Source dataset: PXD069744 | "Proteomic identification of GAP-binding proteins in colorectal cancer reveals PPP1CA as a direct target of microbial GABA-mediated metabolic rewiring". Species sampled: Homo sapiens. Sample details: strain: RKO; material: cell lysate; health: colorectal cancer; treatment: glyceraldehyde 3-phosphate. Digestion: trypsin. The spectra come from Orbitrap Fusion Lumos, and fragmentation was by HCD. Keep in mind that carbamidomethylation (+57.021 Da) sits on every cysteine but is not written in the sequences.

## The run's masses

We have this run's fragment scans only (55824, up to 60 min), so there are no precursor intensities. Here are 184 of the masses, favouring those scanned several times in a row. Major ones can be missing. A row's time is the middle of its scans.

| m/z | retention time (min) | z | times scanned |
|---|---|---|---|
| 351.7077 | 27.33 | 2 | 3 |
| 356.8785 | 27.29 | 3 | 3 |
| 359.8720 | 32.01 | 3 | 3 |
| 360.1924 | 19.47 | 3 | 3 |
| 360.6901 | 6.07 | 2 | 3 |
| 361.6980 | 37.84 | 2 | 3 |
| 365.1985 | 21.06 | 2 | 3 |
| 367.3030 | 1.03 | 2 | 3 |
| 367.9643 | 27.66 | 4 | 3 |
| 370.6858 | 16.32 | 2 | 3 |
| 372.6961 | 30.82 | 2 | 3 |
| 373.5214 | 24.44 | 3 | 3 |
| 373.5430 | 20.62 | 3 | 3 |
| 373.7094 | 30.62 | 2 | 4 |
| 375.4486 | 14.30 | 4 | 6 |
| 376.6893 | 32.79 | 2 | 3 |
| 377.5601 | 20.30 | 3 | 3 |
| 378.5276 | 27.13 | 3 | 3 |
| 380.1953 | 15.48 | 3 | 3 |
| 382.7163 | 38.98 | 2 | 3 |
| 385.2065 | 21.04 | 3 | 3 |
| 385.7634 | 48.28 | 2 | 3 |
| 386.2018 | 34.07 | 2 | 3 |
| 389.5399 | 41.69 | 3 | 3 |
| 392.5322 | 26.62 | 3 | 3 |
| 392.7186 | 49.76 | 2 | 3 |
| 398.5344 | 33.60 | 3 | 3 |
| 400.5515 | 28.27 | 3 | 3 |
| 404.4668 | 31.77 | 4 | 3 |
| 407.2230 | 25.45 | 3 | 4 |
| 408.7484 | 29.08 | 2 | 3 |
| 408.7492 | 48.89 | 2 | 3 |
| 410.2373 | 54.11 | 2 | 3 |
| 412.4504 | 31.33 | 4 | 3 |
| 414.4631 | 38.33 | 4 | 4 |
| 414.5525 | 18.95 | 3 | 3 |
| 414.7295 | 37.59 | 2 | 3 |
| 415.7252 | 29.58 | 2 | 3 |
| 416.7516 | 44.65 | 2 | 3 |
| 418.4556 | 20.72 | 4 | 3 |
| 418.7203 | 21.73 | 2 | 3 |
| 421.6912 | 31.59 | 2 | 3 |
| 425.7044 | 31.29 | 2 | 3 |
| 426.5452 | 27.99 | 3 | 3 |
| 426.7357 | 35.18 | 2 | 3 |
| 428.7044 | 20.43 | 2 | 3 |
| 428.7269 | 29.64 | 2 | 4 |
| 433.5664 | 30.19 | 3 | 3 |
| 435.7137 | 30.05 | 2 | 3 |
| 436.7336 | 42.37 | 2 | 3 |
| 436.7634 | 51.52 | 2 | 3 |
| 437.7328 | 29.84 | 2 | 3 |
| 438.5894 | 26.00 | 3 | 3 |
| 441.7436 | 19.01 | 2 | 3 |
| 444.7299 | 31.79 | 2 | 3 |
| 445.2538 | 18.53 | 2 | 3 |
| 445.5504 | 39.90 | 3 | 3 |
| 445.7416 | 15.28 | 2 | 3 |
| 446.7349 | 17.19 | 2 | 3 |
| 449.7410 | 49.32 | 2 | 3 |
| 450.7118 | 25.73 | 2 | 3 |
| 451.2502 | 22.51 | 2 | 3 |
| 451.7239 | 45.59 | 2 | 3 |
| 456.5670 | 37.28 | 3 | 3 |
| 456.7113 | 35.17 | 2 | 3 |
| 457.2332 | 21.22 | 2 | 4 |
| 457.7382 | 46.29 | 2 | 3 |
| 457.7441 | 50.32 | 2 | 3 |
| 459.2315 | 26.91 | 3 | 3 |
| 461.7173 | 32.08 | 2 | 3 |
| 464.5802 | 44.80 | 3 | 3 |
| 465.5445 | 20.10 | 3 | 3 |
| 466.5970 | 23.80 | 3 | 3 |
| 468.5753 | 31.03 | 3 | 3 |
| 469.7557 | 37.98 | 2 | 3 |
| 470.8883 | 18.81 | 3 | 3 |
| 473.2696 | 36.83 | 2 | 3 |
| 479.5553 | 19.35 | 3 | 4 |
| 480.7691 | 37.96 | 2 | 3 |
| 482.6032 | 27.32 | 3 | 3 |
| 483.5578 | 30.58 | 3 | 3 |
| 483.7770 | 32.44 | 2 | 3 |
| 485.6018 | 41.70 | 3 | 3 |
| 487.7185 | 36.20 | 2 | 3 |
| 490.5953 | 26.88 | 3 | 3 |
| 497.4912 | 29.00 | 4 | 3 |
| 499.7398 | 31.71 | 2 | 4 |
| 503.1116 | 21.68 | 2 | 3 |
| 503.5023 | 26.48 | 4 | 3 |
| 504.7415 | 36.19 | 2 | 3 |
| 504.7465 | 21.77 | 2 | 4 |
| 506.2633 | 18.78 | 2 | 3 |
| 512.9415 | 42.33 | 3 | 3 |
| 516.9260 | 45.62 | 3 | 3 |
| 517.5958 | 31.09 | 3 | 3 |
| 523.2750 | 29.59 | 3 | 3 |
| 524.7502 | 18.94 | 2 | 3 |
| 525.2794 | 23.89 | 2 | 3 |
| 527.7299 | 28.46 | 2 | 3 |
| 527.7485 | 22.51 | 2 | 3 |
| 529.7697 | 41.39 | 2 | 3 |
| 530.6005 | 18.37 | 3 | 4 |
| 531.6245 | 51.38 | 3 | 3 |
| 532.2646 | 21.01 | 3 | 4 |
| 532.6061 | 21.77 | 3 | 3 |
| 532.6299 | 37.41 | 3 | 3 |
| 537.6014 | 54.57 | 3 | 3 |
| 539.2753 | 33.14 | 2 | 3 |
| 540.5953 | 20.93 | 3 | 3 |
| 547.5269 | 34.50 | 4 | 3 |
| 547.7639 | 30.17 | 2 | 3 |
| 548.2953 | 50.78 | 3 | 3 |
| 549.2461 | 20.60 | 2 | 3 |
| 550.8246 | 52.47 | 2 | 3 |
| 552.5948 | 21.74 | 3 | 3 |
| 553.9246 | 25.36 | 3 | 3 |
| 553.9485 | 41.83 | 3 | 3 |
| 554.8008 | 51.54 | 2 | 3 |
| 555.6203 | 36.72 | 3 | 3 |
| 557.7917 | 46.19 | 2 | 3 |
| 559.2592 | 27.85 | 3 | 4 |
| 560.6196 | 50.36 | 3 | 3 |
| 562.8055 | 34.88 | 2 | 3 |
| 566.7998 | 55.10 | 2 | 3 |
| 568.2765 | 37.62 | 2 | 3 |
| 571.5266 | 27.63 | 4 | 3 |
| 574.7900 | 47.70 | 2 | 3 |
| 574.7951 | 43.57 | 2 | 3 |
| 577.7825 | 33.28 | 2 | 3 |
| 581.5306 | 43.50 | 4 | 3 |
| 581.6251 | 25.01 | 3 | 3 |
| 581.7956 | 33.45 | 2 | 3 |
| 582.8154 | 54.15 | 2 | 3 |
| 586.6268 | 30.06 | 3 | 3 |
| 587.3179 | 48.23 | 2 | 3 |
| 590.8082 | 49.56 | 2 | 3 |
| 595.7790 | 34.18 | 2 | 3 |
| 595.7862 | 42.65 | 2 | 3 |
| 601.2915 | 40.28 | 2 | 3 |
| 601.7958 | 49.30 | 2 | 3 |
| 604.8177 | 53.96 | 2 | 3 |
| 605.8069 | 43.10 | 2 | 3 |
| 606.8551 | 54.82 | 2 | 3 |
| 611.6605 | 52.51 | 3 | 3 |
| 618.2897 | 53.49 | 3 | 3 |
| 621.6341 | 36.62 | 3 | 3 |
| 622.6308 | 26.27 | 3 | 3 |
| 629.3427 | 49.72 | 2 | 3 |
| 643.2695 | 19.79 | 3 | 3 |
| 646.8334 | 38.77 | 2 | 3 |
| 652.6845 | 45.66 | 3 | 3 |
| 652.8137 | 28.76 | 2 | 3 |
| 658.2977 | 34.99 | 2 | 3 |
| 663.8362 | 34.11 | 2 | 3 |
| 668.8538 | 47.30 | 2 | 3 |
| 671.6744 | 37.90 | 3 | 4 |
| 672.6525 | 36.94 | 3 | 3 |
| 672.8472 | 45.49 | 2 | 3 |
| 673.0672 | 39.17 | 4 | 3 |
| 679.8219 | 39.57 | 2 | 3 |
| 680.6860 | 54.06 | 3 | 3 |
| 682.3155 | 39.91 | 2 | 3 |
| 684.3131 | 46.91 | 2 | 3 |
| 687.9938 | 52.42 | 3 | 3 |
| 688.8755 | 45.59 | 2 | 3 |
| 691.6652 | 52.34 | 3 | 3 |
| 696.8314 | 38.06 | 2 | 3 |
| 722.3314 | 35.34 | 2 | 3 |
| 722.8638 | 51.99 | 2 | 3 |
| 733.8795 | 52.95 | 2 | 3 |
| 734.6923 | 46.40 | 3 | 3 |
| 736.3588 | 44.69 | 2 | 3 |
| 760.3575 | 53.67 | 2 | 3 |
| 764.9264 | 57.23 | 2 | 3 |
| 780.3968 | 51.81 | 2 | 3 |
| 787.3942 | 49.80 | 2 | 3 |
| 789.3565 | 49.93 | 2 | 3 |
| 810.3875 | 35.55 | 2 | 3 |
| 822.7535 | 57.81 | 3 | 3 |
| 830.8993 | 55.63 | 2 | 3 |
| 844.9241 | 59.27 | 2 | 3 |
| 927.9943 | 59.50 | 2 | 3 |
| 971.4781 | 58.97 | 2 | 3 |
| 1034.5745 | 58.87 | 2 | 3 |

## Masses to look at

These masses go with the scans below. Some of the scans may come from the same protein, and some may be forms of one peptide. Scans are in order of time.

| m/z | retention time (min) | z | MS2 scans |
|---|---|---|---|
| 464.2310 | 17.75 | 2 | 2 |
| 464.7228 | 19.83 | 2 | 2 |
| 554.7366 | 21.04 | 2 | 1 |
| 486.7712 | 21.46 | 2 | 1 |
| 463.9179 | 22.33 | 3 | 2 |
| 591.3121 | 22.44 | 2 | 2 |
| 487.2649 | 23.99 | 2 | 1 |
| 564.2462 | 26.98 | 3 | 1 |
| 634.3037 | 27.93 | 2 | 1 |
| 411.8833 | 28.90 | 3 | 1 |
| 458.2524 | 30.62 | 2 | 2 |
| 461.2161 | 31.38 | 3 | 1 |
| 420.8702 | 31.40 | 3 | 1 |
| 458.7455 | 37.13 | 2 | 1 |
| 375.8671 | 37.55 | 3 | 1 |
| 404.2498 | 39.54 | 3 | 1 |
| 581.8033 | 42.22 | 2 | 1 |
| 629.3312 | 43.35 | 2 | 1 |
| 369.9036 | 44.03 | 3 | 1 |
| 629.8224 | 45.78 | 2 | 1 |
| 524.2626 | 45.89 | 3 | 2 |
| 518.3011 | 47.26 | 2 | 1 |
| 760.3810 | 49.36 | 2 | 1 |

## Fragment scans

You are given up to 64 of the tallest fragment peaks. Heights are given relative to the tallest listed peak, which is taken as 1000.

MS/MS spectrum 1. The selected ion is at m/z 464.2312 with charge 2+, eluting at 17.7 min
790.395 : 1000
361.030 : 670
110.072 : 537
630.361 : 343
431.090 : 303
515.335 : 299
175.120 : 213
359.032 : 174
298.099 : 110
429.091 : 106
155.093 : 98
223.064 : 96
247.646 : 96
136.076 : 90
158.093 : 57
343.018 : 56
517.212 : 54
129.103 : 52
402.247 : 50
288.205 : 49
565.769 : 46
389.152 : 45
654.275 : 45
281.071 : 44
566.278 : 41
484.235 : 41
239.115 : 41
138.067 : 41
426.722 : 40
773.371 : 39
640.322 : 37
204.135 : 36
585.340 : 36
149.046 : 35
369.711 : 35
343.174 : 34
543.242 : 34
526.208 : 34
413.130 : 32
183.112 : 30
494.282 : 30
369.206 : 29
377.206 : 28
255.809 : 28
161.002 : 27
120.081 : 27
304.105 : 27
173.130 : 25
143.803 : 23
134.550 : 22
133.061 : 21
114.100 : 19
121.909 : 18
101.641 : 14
Marked peaks: 790.395 -> y6; 110.072 -> imm. H; 630.361 -> y5; 515.335 -> y4; 175.120 -> y1; 298.099 -> b2; 158.093 -> y1-NH3; 517.212 -> int. CDLQ; 402.247 -> y3; 389.152 -> int. CDL; 654.275 -> b5; 773.371 -> y6-NH3; 526.208 -> b4; 413.130 -> b3
Proposed peptide: HCDLQVR, probability 99%

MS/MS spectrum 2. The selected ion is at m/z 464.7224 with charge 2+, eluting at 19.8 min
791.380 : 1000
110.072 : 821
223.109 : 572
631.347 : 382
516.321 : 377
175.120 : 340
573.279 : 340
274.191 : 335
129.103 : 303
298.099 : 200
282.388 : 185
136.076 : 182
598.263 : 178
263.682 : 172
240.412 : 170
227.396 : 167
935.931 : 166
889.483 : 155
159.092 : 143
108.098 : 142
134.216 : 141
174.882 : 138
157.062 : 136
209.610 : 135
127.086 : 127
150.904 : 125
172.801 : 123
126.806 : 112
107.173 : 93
Against scan 1, this peptide measures about 0.98 Da heavier. Recurring here: scan 1's b2 and y1. Shifted by that mass: scan 1's y4 to 516.321, y5 to 631.347, y6 to 791.380.
Marked peaks: 791.380 -> y6; 110.072 -> imm. H; 631.347 -> y5; 516.321 -> y4; 175.120 -> y1; 274.191 -> y2; 298.099 -> b2
Proposed peptide: HCDLQ[Deamidated]VR, probability 98%

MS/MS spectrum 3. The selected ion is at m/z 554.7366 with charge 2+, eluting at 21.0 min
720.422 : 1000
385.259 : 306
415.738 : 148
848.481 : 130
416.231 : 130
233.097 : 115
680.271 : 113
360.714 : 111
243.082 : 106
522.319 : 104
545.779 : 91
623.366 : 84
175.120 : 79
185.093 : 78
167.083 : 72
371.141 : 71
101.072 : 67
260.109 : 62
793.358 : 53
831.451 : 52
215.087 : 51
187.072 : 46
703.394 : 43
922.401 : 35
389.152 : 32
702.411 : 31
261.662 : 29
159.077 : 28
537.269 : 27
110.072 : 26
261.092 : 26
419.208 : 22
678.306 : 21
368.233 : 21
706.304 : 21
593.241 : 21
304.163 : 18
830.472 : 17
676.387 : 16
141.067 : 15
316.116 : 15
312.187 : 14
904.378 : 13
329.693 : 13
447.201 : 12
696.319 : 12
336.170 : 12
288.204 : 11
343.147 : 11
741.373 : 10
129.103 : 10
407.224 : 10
Marked peaks: 680.271 -> y5; 175.120 -> y1; 793.358 -> y6; 187.072 -> b2; 922.401 -> y7; 159.077 -> a2; 593.241 -> y4; 304.163 -> y2; 316.116 -> b3
Proposed peptide: GEELSCEER, probability 90%

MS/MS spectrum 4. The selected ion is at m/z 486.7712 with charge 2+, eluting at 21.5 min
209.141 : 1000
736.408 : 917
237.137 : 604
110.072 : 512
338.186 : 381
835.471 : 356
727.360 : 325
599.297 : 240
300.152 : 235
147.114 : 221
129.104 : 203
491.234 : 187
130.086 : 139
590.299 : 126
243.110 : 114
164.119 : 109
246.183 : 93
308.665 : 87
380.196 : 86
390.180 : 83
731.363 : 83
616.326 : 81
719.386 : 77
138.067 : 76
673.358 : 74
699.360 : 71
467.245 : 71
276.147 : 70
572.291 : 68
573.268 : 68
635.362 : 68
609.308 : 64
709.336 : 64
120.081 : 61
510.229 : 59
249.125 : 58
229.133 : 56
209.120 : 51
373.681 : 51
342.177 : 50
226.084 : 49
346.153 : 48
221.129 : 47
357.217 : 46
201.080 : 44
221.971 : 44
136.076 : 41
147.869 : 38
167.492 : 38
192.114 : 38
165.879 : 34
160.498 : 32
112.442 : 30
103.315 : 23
Marked peaks: 209.141 -> a2; 736.408 -> y6; 237.137 -> b2; 110.072 -> imm. H; 338.186 -> b3; 835.471 -> y7; 727.360 -> b6; 599.297 -> b5; 300.152 -> b5²⁺; 147.114 -> y1; 129.104 -> y1-H2O; 130.086 -> y1-NH3; 243.110 -> int. NQ; 246.183 -> y2; 390.180 -> int. FNQ; 719.386 -> y6-NH3; 699.360 -> a6; 467.245 -> b4-H2O; 635.362 -> y5; 709.336 -> b6-H2O; 120.081 -> imm. F; 249.125 -> int. TF; 342.177 -> int. NQV; 221.129 -> int. TF-CO; 357.217 -> y3-NH3
Proposed peptide: HVTFNQVK, probability 99%

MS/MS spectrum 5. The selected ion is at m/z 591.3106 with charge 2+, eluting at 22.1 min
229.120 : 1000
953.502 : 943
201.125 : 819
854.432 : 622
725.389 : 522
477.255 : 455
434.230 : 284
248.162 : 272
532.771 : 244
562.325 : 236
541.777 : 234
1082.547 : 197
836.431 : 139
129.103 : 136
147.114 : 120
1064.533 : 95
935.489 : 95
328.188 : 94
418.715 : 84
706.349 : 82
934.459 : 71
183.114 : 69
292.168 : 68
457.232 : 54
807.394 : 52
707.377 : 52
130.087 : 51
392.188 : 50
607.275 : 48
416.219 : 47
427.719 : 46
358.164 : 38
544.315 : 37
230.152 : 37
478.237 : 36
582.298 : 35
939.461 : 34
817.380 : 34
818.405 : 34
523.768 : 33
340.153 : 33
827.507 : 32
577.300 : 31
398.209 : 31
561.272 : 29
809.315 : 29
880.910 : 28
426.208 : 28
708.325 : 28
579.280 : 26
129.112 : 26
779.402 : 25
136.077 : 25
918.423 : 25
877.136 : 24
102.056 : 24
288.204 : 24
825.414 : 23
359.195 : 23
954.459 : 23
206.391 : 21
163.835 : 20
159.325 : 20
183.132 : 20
Marked peaks: 229.120 -> b2; 953.502 -> y8; 201.125 -> a2; 854.432 -> y7; 725.389 -> y6; 477.255 -> y8²⁺; 434.230 -> y4; 248.162 -> y2; 532.771 -> y9-H2O²⁺; 562.325 -> y5; 541.777 -> y9²⁺; 1082.547 -> y9; 129.103 -> y1-H2O; 147.114 -> y1; 1064.533 -> y9-H2O; 935.489 -> y8-H2O; 328.188 -> b3; 418.715 -> y7-H2O²⁺; 934.459 -> b8; 292.168 -> int. YK; 457.232 -> b4; 707.377 -> y6-H2O; 130.087 -> y1-NH3; 416.219 -> y4-H2O; 427.719 -> y7²⁺; 358.164 -> int. Q[Deamidated]VE; 544.315 -> y5-H2O; 230.152 -> y2-H2O; 478.237 -> int. EYKG; 340.153 -> int. Q[Deamidated]VE-H2O; 136.077 -> imm. Y; 102.056 -> imm. E; 359.195 -> y3-H2O
Proposed peptide: VQ[Deamidated]VEYKGETK, probability 99%

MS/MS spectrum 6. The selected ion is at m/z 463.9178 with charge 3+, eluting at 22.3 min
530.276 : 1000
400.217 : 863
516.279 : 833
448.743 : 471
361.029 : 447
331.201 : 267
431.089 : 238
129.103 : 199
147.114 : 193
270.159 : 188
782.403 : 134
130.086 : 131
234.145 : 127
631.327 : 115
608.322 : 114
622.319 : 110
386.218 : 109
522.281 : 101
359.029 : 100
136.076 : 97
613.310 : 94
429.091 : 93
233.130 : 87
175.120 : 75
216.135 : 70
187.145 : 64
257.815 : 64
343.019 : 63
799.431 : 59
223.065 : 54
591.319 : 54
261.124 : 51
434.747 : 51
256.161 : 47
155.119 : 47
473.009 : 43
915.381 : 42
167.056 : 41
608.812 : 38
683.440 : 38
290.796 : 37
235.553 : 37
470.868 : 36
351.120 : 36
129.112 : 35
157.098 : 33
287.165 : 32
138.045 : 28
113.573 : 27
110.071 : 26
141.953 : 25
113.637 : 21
Marked peaks: 530.276 -> b8²⁺; 400.217 -> b6²⁺; 448.743 -> b7²⁺; 331.201 -> y3; 129.103 -> y1-H2O; 147.114 -> y1; 270.159 -> b4²⁺; 782.403 -> b6-NH3; 130.086 -> y1-NH3; 234.145 -> y2; 608.322 -> y10-H2O²⁺; 622.319 -> b10²⁺; 522.281 -> b4-NH3; 136.076 -> imm. Y; 613.310 -> b10-H2O²⁺; 233.130 -> int. PY-CO; 216.135 -> y2-H2O; 799.431 -> b6; 591.319 -> y5; 261.124 -> int. PY; 608.812 -> y10-NH3²⁺; 129.112 -> a1; 157.098 -> y3-H2O²⁺
Proposed peptide: RRPQ[Deamidated]PYPYPSK, probability 98%

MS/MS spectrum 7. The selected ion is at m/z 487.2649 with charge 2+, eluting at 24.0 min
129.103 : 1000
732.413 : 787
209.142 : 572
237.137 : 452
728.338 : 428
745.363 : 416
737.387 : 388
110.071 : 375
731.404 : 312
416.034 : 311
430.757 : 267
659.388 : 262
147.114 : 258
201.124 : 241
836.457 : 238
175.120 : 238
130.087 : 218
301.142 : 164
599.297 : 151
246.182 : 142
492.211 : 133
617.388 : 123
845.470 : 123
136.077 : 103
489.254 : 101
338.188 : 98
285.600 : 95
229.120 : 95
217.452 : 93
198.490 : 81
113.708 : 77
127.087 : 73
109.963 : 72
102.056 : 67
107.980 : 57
Compared with scan 4, this peptide measures about 0.99 Da heavier. Shared peaks include scan 4's b2, b3, b5, y1 and y2. Shifted by that mass: scan 4's b6 to 728.338, y6 to 737.387, y7 to 836.457.
Marked peaks: 129.103 -> y1-H2O; 209.142 -> a2; 237.137 -> b2; 728.338 -> b6; 737.387 -> y6; 110.071 -> imm. H; 147.114 -> y1; 836.457 -> y7; 130.087 -> y1-NH3; 599.297 -> b5; 246.182 -> y2; 492.211 -> int. TFNQ[Deamidated]; 338.188 -> b3
Proposed peptide: HVTFNQ[Deamidated]VK, probability 95%

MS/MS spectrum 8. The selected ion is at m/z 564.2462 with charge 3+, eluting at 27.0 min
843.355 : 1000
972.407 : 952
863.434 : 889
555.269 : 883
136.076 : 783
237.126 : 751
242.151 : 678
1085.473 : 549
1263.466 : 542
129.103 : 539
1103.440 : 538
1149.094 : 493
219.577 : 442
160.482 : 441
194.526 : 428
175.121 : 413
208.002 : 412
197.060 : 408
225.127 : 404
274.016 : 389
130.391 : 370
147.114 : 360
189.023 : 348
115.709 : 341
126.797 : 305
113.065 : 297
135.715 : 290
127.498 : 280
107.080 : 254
Marked peaks: 843.355 -> y7; 972.407 -> y8; 555.269 -> y5; 242.151 -> b2; 1263.466 -> y10; 1103.440 -> y9; 175.121 -> y1; 225.127 -> b2-NH3
Proposed peptide: IQSVCMECQGHGER, probability 99%

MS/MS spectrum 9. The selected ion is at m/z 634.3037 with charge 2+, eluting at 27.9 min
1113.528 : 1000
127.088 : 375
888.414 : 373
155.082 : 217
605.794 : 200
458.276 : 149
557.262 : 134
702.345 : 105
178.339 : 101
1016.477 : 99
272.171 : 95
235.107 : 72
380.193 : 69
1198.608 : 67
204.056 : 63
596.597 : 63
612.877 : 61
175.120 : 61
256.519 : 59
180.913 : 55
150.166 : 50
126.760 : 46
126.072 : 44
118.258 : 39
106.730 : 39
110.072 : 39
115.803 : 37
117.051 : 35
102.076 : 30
Marked peaks: 1113.528 -> y10; 127.088 -> a2; 888.414 -> y8; 155.082 -> b2; 605.794 -> y11²⁺; 458.276 -> y4; 557.262 -> y10²⁺; 702.345 -> y6; 1016.477 -> y9; 272.171 -> y2; 380.193 -> b4; 175.120 -> y1
Proposed peptide: GPPQGEEDSVPR, probability 99%

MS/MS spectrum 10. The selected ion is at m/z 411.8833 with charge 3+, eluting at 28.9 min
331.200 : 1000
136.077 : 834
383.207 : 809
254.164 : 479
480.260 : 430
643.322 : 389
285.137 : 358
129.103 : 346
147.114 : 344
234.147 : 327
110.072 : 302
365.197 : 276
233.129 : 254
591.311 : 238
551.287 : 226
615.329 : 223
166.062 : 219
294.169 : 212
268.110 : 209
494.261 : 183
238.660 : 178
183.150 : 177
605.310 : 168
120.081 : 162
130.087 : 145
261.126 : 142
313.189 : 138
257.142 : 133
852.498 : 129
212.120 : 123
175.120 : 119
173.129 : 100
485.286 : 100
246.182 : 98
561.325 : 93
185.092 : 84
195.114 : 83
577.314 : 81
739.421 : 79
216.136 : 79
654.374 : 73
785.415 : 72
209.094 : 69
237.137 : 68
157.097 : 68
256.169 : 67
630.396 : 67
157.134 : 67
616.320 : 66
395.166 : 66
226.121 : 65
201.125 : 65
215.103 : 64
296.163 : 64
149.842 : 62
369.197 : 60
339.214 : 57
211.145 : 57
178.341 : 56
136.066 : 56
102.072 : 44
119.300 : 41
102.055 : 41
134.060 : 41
Compared with scan 6, this peptide measures about 156.10 Da lighter. Recurring here: that scan's y1, y2, y3 and y5. Shifted by that mass: scan 6's b6 to 643.322 (b5 here).
Marked peaks: 331.200 -> y3; 136.077 -> imm. Y; 383.207 -> b3; 254.164 -> b2; 480.260 -> b4; 643.322 -> b5; 129.103 -> y1-H2O; 147.114 -> y1; 234.147 -> y2; 365.197 -> b3-H2O; 233.129 -> int. PY-CO; 591.311 -> y5; 615.329 -> a5; 494.261 -> y4; 130.087 -> y1-NH3; 261.126 -> int. PY; 313.189 -> y3-H2O; 185.092 -> int. PS; 216.136 -> y2-H2O; 237.137 -> b2-NH3; 157.097 -> y3-H2O²⁺; 296.163 -> y5²⁺
Proposed peptide: RPQ[Deamidated]PYPYPSK, probability 99%

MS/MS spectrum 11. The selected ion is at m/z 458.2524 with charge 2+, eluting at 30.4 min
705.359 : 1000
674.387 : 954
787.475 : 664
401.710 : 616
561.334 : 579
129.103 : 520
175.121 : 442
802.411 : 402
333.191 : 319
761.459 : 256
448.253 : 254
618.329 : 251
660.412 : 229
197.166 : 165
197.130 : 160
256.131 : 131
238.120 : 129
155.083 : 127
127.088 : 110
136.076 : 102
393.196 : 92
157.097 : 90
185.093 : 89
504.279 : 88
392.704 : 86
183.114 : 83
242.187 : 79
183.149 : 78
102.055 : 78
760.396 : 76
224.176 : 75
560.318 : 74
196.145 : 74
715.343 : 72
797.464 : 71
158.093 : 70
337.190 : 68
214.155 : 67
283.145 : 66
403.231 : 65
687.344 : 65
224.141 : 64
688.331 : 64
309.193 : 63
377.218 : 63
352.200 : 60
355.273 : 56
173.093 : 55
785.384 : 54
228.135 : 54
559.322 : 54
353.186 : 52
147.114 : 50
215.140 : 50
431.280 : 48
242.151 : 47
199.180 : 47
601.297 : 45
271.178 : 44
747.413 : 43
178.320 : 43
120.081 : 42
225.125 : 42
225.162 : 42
Marked peaks: 705.359 -> y6; 401.710 -> y7²⁺; 175.121 -> y1; 802.411 -> y7; 618.329 -> y5; 393.196 -> y7-NH3²⁺; 504.279 -> y4; 392.704 -> y7-H2O²⁺; 183.149 -> a2; 158.093 -> y1-NH3; 403.231 -> y3; 687.344 -> y6-H2O; 688.331 -> y6-NH3; 785.384 -> y7-NH3; 353.186 -> y6²⁺; 601.297 -> y5-NH3
Proposed peptide: LPSNTLDR, probability 99%
Likely also present: KLILDSAR (2+, m/z 458.29): 242.187 -> b2; 333.191 -> y3; 355.273 -> b3; 674.387 -> y6; 787.475 -> y7

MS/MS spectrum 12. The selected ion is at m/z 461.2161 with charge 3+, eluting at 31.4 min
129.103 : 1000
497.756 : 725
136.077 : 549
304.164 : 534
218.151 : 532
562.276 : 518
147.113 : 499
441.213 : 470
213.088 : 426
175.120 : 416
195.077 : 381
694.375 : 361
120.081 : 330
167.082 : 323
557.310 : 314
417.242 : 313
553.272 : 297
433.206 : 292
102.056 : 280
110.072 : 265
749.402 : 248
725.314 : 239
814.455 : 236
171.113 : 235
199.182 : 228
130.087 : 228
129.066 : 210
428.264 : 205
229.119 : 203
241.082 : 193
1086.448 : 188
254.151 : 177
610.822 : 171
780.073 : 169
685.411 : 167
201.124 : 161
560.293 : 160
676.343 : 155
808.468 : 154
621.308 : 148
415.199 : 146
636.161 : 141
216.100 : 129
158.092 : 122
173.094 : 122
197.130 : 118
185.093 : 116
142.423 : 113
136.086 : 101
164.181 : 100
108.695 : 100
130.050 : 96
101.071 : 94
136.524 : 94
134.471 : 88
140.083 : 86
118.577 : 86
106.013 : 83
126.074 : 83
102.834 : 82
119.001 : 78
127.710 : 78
Marked peaks: 497.756 -> y7²⁺; 136.077 -> imm. Y; 304.164 -> y2; 562.276 -> y8²⁺; 441.213 -> y6²⁺; 175.120 -> y1; 553.272 -> y8-H2O²⁺; 433.206 -> y3; 102.056 -> a1; 725.314 -> y5; 241.082 -> b2-H2O; 415.199 -> y3-H2O; 158.092 -> y1-NH3
Proposed peptide: EEELREYQ[Deamidated]ER, probability 99%

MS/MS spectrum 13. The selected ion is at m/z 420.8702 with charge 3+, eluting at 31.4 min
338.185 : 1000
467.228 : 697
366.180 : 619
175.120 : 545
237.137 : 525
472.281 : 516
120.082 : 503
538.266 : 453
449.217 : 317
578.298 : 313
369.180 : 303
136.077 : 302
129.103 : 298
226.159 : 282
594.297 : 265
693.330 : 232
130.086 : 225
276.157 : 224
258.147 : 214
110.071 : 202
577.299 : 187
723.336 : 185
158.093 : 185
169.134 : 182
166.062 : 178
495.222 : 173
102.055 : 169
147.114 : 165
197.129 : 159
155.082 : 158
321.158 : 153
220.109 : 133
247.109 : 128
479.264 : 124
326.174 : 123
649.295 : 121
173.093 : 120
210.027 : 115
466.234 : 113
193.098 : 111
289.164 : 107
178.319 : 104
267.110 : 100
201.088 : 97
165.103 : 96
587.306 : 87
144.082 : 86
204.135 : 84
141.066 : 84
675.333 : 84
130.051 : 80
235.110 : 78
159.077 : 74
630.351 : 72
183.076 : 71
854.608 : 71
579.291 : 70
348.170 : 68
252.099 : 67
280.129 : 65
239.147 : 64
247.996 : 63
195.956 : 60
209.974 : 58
Marked peaks: 338.185 -> y2; 467.228 -> y3; 366.180 -> b3; 175.120 -> y1; 237.137 -> b2; 538.266 -> y4; 449.217 -> y3-H2O; 136.077 -> imm. Y; 594.297 -> b5; 110.071 -> imm. H; 723.336 -> b6; 158.093 -> y1-NH3; 495.222 -> int. HELD; 102.055 -> imm. E; 321.158 -> y2-NH3; 479.264 -> b4; 649.295 -> y5-H2O; 173.093 -> int. EA-CO; 267.110 -> int. HE; 201.088 -> int. EA; 183.076 -> int. EA-H2O; 348.170 -> b3-H2O
Proposed peptide: VHELDEAEYR, probability 99%

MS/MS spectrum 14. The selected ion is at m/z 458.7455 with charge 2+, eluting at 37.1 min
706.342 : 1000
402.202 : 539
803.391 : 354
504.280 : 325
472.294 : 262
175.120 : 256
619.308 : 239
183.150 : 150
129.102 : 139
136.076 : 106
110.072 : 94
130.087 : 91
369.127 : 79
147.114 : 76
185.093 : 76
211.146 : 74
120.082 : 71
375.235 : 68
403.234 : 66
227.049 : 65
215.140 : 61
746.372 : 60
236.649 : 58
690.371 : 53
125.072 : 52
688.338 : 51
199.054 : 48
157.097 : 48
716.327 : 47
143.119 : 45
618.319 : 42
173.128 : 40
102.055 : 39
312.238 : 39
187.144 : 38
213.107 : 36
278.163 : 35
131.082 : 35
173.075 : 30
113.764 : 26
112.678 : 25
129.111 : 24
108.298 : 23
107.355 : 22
Against scan 11, this peptide measures about 0.99 Da heavier. The peaks in common include scan 11's y1, y3 and y4. Moved by the same mass, divided by the ion's charge: scan 11's y5 to 619.308, y6 to 706.342, y7 to 803.391, y7²⁺ to 402.202.
Marked peaks: 706.342 -> y6; 402.202 -> y7²⁺; 803.391 -> y7; 504.280 -> y4; 175.120 -> y1; 619.308 -> y5; 183.150 -> a2; 185.093 -> int. PS; 211.146 -> b2; 403.234 -> y3; 215.140 -> int. TL; 688.338 -> y6-H2O; 157.097 -> int. PS-CO; 187.144 -> int. TL-CO
Proposed peptide: LPSN[Deamidated]TLDR, probability 99%

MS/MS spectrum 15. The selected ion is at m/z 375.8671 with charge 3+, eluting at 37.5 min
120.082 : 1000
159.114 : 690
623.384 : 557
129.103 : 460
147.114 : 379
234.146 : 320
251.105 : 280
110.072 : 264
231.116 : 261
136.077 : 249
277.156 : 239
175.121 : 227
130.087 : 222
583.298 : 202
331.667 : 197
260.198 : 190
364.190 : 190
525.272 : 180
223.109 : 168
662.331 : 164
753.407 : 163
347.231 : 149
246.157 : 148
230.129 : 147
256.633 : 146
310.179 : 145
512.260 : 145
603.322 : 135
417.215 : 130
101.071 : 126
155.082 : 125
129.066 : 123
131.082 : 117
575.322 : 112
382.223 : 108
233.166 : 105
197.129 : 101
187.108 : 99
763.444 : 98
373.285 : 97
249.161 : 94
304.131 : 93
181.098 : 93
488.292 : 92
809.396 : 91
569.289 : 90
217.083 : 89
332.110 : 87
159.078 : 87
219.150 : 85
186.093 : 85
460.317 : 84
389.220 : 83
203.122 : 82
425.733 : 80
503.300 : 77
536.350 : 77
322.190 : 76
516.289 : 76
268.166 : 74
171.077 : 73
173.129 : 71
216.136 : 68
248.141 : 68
Marked peaks: 120.082 -> imm. F; 110.072 -> imm. H; 175.121 -> y1; 583.298 -> y5; 753.407 -> y7; 246.157 -> y2; 256.633 -> y4²⁺; 512.260 -> y4; 417.215 -> y8-NH3²⁺; 101.071 -> a1; 425.733 -> y8²⁺; 322.190 -> int. LAH; 268.166 -> int. PGL; 248.141 -> a2
Proposed peptide: QFPGLAHEAR, probability 99%

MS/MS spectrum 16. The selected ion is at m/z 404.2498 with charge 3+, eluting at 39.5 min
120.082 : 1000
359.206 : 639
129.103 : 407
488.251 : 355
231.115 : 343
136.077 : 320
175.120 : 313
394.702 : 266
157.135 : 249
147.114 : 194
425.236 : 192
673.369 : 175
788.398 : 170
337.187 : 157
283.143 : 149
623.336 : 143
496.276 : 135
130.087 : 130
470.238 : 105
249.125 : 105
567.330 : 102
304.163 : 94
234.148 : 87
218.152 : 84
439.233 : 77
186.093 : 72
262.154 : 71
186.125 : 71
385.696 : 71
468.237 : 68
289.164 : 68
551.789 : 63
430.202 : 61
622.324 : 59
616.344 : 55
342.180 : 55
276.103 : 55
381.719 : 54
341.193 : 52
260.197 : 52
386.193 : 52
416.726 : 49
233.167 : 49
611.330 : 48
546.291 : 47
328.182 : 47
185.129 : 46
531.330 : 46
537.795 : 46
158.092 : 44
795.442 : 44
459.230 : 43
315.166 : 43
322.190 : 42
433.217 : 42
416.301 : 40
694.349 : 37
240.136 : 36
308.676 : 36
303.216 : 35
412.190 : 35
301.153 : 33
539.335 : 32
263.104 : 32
Marked peaks: 175.120 -> y1; 157.135 -> a2; 567.330 -> b5; 185.129 -> b2; 531.330 -> y4; 158.092 -> y1-NH3; 795.442 -> b7; 416.301 -> y3; 303.216 -> y2; 539.335 -> a5
Proposed peptide: AIRPQ[Deamidated]IDLKR, probability 70%

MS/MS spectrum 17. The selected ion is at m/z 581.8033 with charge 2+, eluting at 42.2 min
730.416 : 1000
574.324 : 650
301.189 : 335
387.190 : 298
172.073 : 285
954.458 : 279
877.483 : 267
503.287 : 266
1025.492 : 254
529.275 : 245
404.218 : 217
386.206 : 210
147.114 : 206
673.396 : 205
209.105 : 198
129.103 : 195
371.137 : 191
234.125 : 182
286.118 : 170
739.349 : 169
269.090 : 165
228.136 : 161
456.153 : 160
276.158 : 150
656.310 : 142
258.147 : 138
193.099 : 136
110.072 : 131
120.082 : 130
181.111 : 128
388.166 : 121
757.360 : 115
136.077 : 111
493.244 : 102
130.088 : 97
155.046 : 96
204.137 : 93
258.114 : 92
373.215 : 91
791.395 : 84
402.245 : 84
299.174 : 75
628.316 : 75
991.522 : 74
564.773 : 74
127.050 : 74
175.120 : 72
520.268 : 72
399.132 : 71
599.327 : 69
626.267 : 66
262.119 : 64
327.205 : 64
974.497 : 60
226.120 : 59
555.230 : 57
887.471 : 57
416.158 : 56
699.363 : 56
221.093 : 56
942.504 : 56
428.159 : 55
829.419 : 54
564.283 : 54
Marked peaks: 730.416 -> y7; 574.324 -> y5; 387.190 -> y3-NH3; 172.073 -> b2; 877.483 -> y8; 503.287 -> y4; 404.218 -> y3; 386.206 -> y3-H2O; 147.114 -> y1; 673.396 -> y6; 129.103 -> y1-H2O; 234.125 -> int. NF-CO; 286.118 -> b3; 269.090 -> b3-NH3; 228.136 -> int. VQ; 276.158 -> y2; 258.147 -> y2-H2O; 120.082 -> imm. F; 130.088 -> y1-NH3; 155.046 -> b2-NH3; 299.174 -> int. AVQ; 991.522 -> y9; 262.119 -> int. NF; 327.205 -> int. GVAV; 974.497 -> y9-NH3; 416.158 -> b4-NH3
Proposed peptide: GNNFGVAVQEK, probability 99%

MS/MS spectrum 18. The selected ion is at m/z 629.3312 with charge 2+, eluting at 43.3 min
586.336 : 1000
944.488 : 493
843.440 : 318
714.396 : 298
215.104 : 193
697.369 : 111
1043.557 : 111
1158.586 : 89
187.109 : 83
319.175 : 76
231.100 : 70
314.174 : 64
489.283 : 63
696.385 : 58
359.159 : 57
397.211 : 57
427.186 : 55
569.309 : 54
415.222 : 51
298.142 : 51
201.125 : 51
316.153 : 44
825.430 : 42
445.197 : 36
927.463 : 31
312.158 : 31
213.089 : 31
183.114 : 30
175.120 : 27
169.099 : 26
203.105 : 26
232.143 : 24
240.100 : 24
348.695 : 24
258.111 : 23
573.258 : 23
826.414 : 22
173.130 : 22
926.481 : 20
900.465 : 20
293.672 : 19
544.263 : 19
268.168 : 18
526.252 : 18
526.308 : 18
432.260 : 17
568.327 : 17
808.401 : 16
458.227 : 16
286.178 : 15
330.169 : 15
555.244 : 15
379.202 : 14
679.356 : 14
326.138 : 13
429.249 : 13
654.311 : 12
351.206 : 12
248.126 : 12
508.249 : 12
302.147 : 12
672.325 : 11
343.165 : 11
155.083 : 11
Marked peaks: 586.336 -> y6; 944.488 -> y9; 843.440 -> y8; 714.396 -> y7; 215.104 -> b2; 697.369 -> y7-NH3; 1043.557 -> y10; 1158.586 -> y11; 187.109 -> a2; 319.175 -> y3; 231.100 -> int. TE; 314.174 -> b3; 489.283 -> y5; 696.385 -> y7-H2O; 359.159 -> int. TEQ; 397.211 -> b4-H2O; 569.309 -> y6-NH3; 415.222 -> b4; 298.142 -> int. DVT-H2O; 201.125 -> int. VT; 316.153 -> int. DVT; 825.430 -> y8-H2O; 445.197 -> int. DVTE; 927.463 -> y9-NH3; 312.158 -> int. VTE-H2O; 213.089 -> int. TE-H2O; 183.114 -> int. VT-H2O; 175.120 -> y1; 203.105 -> int. TE-CO; 232.143 -> y2; 240.100 -> int. EQ-H2O; 348.695 -> y7-H2O²⁺; 258.111 -> int. EQ; 826.414 -> y8-NH3; 173.130 -> int. VT-CO; 926.481 -> y9-H2O; 293.672 -> y6²⁺; 544.263 -> b5; 268.168 -> int. PGL; 526.252 -> b5-H2O; 432.260 -> y4; 568.327 -> y6-H2O; 458.227 -> int. VTEQ; 286.178 -> a3; 330.169 -> int. VTE; 654.311 -> b6-H2O; 302.147 -> y3-NH3; 672.325 -> b6; 155.083 -> int. PG
Proposed peptide: VDVTEQPGLSGR, probability 99%

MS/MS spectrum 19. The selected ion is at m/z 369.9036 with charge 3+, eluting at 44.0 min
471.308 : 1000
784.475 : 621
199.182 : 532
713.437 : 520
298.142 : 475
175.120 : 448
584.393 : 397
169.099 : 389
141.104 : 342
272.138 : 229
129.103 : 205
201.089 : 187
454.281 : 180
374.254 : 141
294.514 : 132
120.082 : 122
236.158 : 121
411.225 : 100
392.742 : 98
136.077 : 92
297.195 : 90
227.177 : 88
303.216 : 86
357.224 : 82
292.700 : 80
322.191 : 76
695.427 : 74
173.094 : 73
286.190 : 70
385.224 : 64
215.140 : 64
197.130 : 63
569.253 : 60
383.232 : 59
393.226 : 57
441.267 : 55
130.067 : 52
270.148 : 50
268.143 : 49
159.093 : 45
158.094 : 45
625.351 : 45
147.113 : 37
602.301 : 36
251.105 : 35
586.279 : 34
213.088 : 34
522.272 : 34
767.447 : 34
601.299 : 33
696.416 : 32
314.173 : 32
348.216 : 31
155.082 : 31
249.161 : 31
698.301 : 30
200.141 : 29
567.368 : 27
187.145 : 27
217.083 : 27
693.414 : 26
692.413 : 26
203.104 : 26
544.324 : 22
Marked peaks: 471.308 -> y4; 784.475 -> y7; 199.182 -> a2; 713.437 -> y6; 298.142 -> int. PAE; 175.120 -> y1; 584.393 -> y5; 169.099 -> int. PA; 141.104 -> int. PA-CO; 201.089 -> int. AE; 454.281 -> y4-NH3; 374.254 -> y3; 294.514 -> y8³⁺; 236.158 -> y4²⁺; 411.225 -> int. LPAE; 392.742 -> y7²⁺; 297.195 -> int. PAK; 227.177 -> b2; 303.216 -> y2; 357.224 -> y6²⁺; 292.700 -> y5²⁺; 695.427 -> y6-H2O; 173.094 -> int. AE-CO; 286.190 -> y2-NH3; 441.267 -> y8²⁺; 158.094 -> y1-NH3; 767.447 -> y7-NH3; 696.416 -> y6-NH3; 314.173 -> int. AEL; 348.216 -> y6-H2O²⁺; 200.141 -> int. AK; 567.368 -> y5-NH3
Proposed peptide: LLPAELPAKR, probability 99%

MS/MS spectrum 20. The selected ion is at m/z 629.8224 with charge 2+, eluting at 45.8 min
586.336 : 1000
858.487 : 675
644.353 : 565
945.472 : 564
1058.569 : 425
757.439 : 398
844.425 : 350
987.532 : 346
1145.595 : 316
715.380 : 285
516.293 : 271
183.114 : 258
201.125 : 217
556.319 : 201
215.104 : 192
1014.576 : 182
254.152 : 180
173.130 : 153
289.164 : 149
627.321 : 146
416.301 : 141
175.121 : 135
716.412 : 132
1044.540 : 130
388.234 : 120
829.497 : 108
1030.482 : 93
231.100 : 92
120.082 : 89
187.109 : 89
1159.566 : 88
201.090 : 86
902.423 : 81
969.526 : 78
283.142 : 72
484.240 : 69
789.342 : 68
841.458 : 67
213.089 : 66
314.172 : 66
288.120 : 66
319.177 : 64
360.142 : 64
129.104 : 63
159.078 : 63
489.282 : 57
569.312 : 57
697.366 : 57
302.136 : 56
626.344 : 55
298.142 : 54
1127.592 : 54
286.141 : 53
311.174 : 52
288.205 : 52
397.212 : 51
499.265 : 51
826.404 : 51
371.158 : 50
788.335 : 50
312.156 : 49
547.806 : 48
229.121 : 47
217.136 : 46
Against scan 18, this peptide measures about 0.98 Da heavier. The peaks in common include that scan's b2, b3, y1, y3, y5 and y6. Moved by the same mass: scan 18's y7 to 715.380, y8 to 844.425, y9 to 945.472, y10 to 1044.540, y11 to 1159.566.
Marked peaks: 586.336 -> y6; 945.472 -> y9; 844.425 -> y8; 715.380 -> y7; 215.104 -> b2; 175.121 -> y1; 1044.540 -> y10; 187.109 -> a2; 1159.566 -> y11; 314.172 -> b3; 319.177 -> y3; 360.142 -> int. TEQ[Deamidated]; 489.282 -> y5; 569.312 -> y6-NH3; 697.366 -> y7-H2O; 397.212 -> b4-H2O
Proposed peptide: VDVTEQ[Deamidated]PGLSGR, probability 99%

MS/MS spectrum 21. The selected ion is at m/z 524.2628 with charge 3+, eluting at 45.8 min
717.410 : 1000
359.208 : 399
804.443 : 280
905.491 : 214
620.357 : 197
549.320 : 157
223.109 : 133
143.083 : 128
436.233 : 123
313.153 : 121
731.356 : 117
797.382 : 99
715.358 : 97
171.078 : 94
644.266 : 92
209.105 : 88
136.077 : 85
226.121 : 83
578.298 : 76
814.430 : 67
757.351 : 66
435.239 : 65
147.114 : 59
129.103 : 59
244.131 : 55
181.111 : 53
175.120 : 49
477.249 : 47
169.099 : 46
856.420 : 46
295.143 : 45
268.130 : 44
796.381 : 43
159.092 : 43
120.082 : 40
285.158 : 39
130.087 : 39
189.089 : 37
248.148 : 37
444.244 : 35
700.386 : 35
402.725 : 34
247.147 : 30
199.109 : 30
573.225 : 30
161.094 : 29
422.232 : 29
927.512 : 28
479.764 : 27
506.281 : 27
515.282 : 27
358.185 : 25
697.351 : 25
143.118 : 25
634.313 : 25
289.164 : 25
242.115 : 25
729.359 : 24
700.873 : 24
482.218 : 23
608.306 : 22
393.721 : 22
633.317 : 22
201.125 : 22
Marked peaks: 715.358 -> y6; 644.266 -> b6; 209.105 -> b2; 578.298 -> y5; 814.430 -> y7; 757.351 -> b7; 147.114 -> y1; 129.103 -> y1-H2O; 181.111 -> a2; 477.249 -> y4; 856.420 -> b8; 159.092 -> imm. W; 120.082 -> imm. F; 130.087 -> y1-NH3; 573.225 -> b5; 927.512 -> y8; 358.185 -> y6²⁺; 697.351 -> y6-H2O; 729.359 -> a7; 608.306 -> y11²⁺
Proposed peptide: HAFGCALVHTSGWK, probability 99%
Likely also present: AATSPALFNR (2+, m/z 524.29): 143.083 -> b2; 175.120 -> y1; 244.131 -> b3; 289.164 -> y2; 436.233 -> y3; 549.320 -> y4; 620.357 -> y5; 717.410 -> y6; 804.443 -> y7; 905.491 -> y8

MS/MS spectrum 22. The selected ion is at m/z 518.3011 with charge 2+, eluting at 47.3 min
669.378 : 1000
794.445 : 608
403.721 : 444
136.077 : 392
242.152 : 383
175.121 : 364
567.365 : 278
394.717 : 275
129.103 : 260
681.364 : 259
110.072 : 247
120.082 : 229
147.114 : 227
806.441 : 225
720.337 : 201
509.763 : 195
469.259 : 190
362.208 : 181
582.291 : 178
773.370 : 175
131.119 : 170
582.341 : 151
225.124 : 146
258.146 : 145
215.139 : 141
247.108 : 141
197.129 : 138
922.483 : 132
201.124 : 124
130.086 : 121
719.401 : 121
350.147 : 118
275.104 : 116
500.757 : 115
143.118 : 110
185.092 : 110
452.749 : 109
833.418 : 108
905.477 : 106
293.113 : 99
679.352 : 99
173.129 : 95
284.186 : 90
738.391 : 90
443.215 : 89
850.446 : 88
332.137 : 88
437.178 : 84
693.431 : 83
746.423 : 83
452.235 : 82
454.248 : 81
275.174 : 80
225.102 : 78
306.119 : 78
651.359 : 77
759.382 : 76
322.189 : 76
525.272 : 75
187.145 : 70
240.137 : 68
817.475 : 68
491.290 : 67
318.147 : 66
Marked peaks: 794.445 -> y7; 136.077 -> imm. Y; 242.152 -> b2; 129.103 -> y1-H2O; 681.364 -> y6; 147.114 -> y1; 362.208 -> y3; 582.291 -> y5; 225.124 -> b2-NH3; 258.146 -> y2-NH3; 130.086 -> y1-NH3; 452.749 -> y8-H2O²⁺; 905.477 -> y8-NH3; 275.174 -> y2; 525.272 -> y4
Proposed peptide: IQLVGYSQK, probability 99%

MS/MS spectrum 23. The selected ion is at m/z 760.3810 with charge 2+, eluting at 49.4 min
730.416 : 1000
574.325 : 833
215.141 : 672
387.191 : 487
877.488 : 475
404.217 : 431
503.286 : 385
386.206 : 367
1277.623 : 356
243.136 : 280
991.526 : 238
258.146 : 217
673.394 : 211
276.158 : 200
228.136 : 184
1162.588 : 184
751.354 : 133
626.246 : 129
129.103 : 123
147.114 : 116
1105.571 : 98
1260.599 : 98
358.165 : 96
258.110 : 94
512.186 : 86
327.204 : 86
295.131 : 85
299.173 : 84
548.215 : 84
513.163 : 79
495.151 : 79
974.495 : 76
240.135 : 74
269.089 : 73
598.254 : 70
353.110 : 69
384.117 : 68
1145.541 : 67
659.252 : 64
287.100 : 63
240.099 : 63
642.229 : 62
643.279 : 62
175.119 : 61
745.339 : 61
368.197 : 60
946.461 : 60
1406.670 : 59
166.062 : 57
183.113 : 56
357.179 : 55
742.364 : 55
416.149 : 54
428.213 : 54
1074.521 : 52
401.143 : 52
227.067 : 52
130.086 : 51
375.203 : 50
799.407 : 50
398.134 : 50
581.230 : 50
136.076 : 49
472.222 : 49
Against scan 17, this peptide measures about 357.16 Da heavier. Shared peaks include scan 17's y2, y3, y4, y5, y6, y7, y8 and y9. Moved by the same mass: scan 17's b3 to 643.279 (b6 here).
Marked peaks: 730.416 -> y7; 574.325 -> y5; 215.141 -> a2; 387.191 -> y3-NH3; 877.488 -> y8; 404.217 -> y3; 503.286 -> y4; 386.206 -> y3-H2O; 1277.623 -> y12; 243.136 -> b2; 991.526 -> y9; 258.146 -> y2-H2O; 673.394 -> y6; 276.158 -> y2; 228.136 -> int. VQ; 1162.588 -> y11; 626.246 -> b6-NH3; 129.103 -> y1-H2O; 147.114 -> y1; 1105.571 -> y10; 1260.599 -> y12-NH3; 358.165 -> b3; 258.110 -> int. QE; 327.204 -> int. GVAV; 299.173 -> int. AVQ; 974.495 -> y9-NH3; 287.100 -> int. DGN; 240.099 -> int. QE-H2O; 643.279 -> b6; 1406.670 -> y13; 357.179 -> int. VQE; 401.143 -> int. DGNN; 130.086 -> y1-NH3; 375.203 -> int. FGVA
Proposed peptide: IEDGNNFGVAVQEK, probability 99%

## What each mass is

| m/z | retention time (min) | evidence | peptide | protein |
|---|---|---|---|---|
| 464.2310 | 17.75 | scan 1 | HCDLQVR | EIF3A |
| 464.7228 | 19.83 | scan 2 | HCDLQ[Deamidated]VR | EIF3A |
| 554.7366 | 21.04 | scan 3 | GEELSCEER | SFN |
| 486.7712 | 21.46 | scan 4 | HVTFNQVK | WARS1 |
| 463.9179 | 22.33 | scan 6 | RRPQ[Deamidated]PYPYPSK | TMX1 |
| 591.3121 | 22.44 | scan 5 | VQ[Deamidated]VEYKGETK | HSPA8 (or a close relative) |
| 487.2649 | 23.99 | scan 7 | HVTFNQ[Deamidated]VK | WARS1 |
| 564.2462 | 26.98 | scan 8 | IQSVCMECQGHGER | DNAJA1 |
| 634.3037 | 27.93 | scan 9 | GPPQGEEDSVPR | PRKDC |
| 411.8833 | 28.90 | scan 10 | RPQ[Deamidated]PYPYPSK | TMX1 |
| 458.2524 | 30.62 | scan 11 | LPSNTLDR | PRKDC |
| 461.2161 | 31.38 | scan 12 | EEELREYQ[Deamidated]ER | EIF3A |
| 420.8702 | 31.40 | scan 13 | VHELDEAEYR | PSME1 |
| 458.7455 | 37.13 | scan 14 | LPSN[Deamidated]TLDR | PRKDC |
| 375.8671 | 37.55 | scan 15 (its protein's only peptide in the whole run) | QFPGLAHEAR | POMGNT2 (rests on one peptide) |
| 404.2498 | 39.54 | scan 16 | AIRPQ[Deamidated]IDLKR (uncertain) | PRKDC, if the peptide is right |
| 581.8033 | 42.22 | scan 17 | GNNFGVAVQEK | PSME1 |
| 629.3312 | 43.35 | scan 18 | VDVTEQPGLSGR | TMX1 |
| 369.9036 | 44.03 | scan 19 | LLPAELPAKR | PRKDC |
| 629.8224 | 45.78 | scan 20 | VDVTEQ[Deamidated]PGLSGR | TMX1 |
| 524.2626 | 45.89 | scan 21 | HAFGCALVHTSGWK | ELAC2 |
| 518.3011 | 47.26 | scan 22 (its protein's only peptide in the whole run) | IQLVGYSQK | INTS9 (rests on one peptide) |
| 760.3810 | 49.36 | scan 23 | IEDGNNFGVAVQEK | PSME1 |

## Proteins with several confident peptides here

- Scans 1, 2 and 12: 2 peptides of Eukaryotic translation initiation factor 3 subunit A (EIF3A, Q14152). These scans cover residues 477-483 and 838-847 of its 1382 residues.
- Scans 6, 10, 18 and 20: 3 peptides of Thioredoxin-related transmembrane protein 1 (TMX1, Q9H3N1). These scans cover residues 83-94 and 212-222 of its 280 residues.
- Scans 9, 11, 14 and 19: 3 peptides of DNA-dependent protein kinase catalytic subunit (PRKDC, P78527). These scans cover residues 2109-2120, 2531-2538 and 2900-2909 of its 4128 residues. Scan 16 may belong here too.
- Scans 13, 17 and 23: 3 peptides of Proteasome activator complex subunit 1 (PSME1, Q06323). These scans cover residues 142-155 and 201-210 of its 249 residues.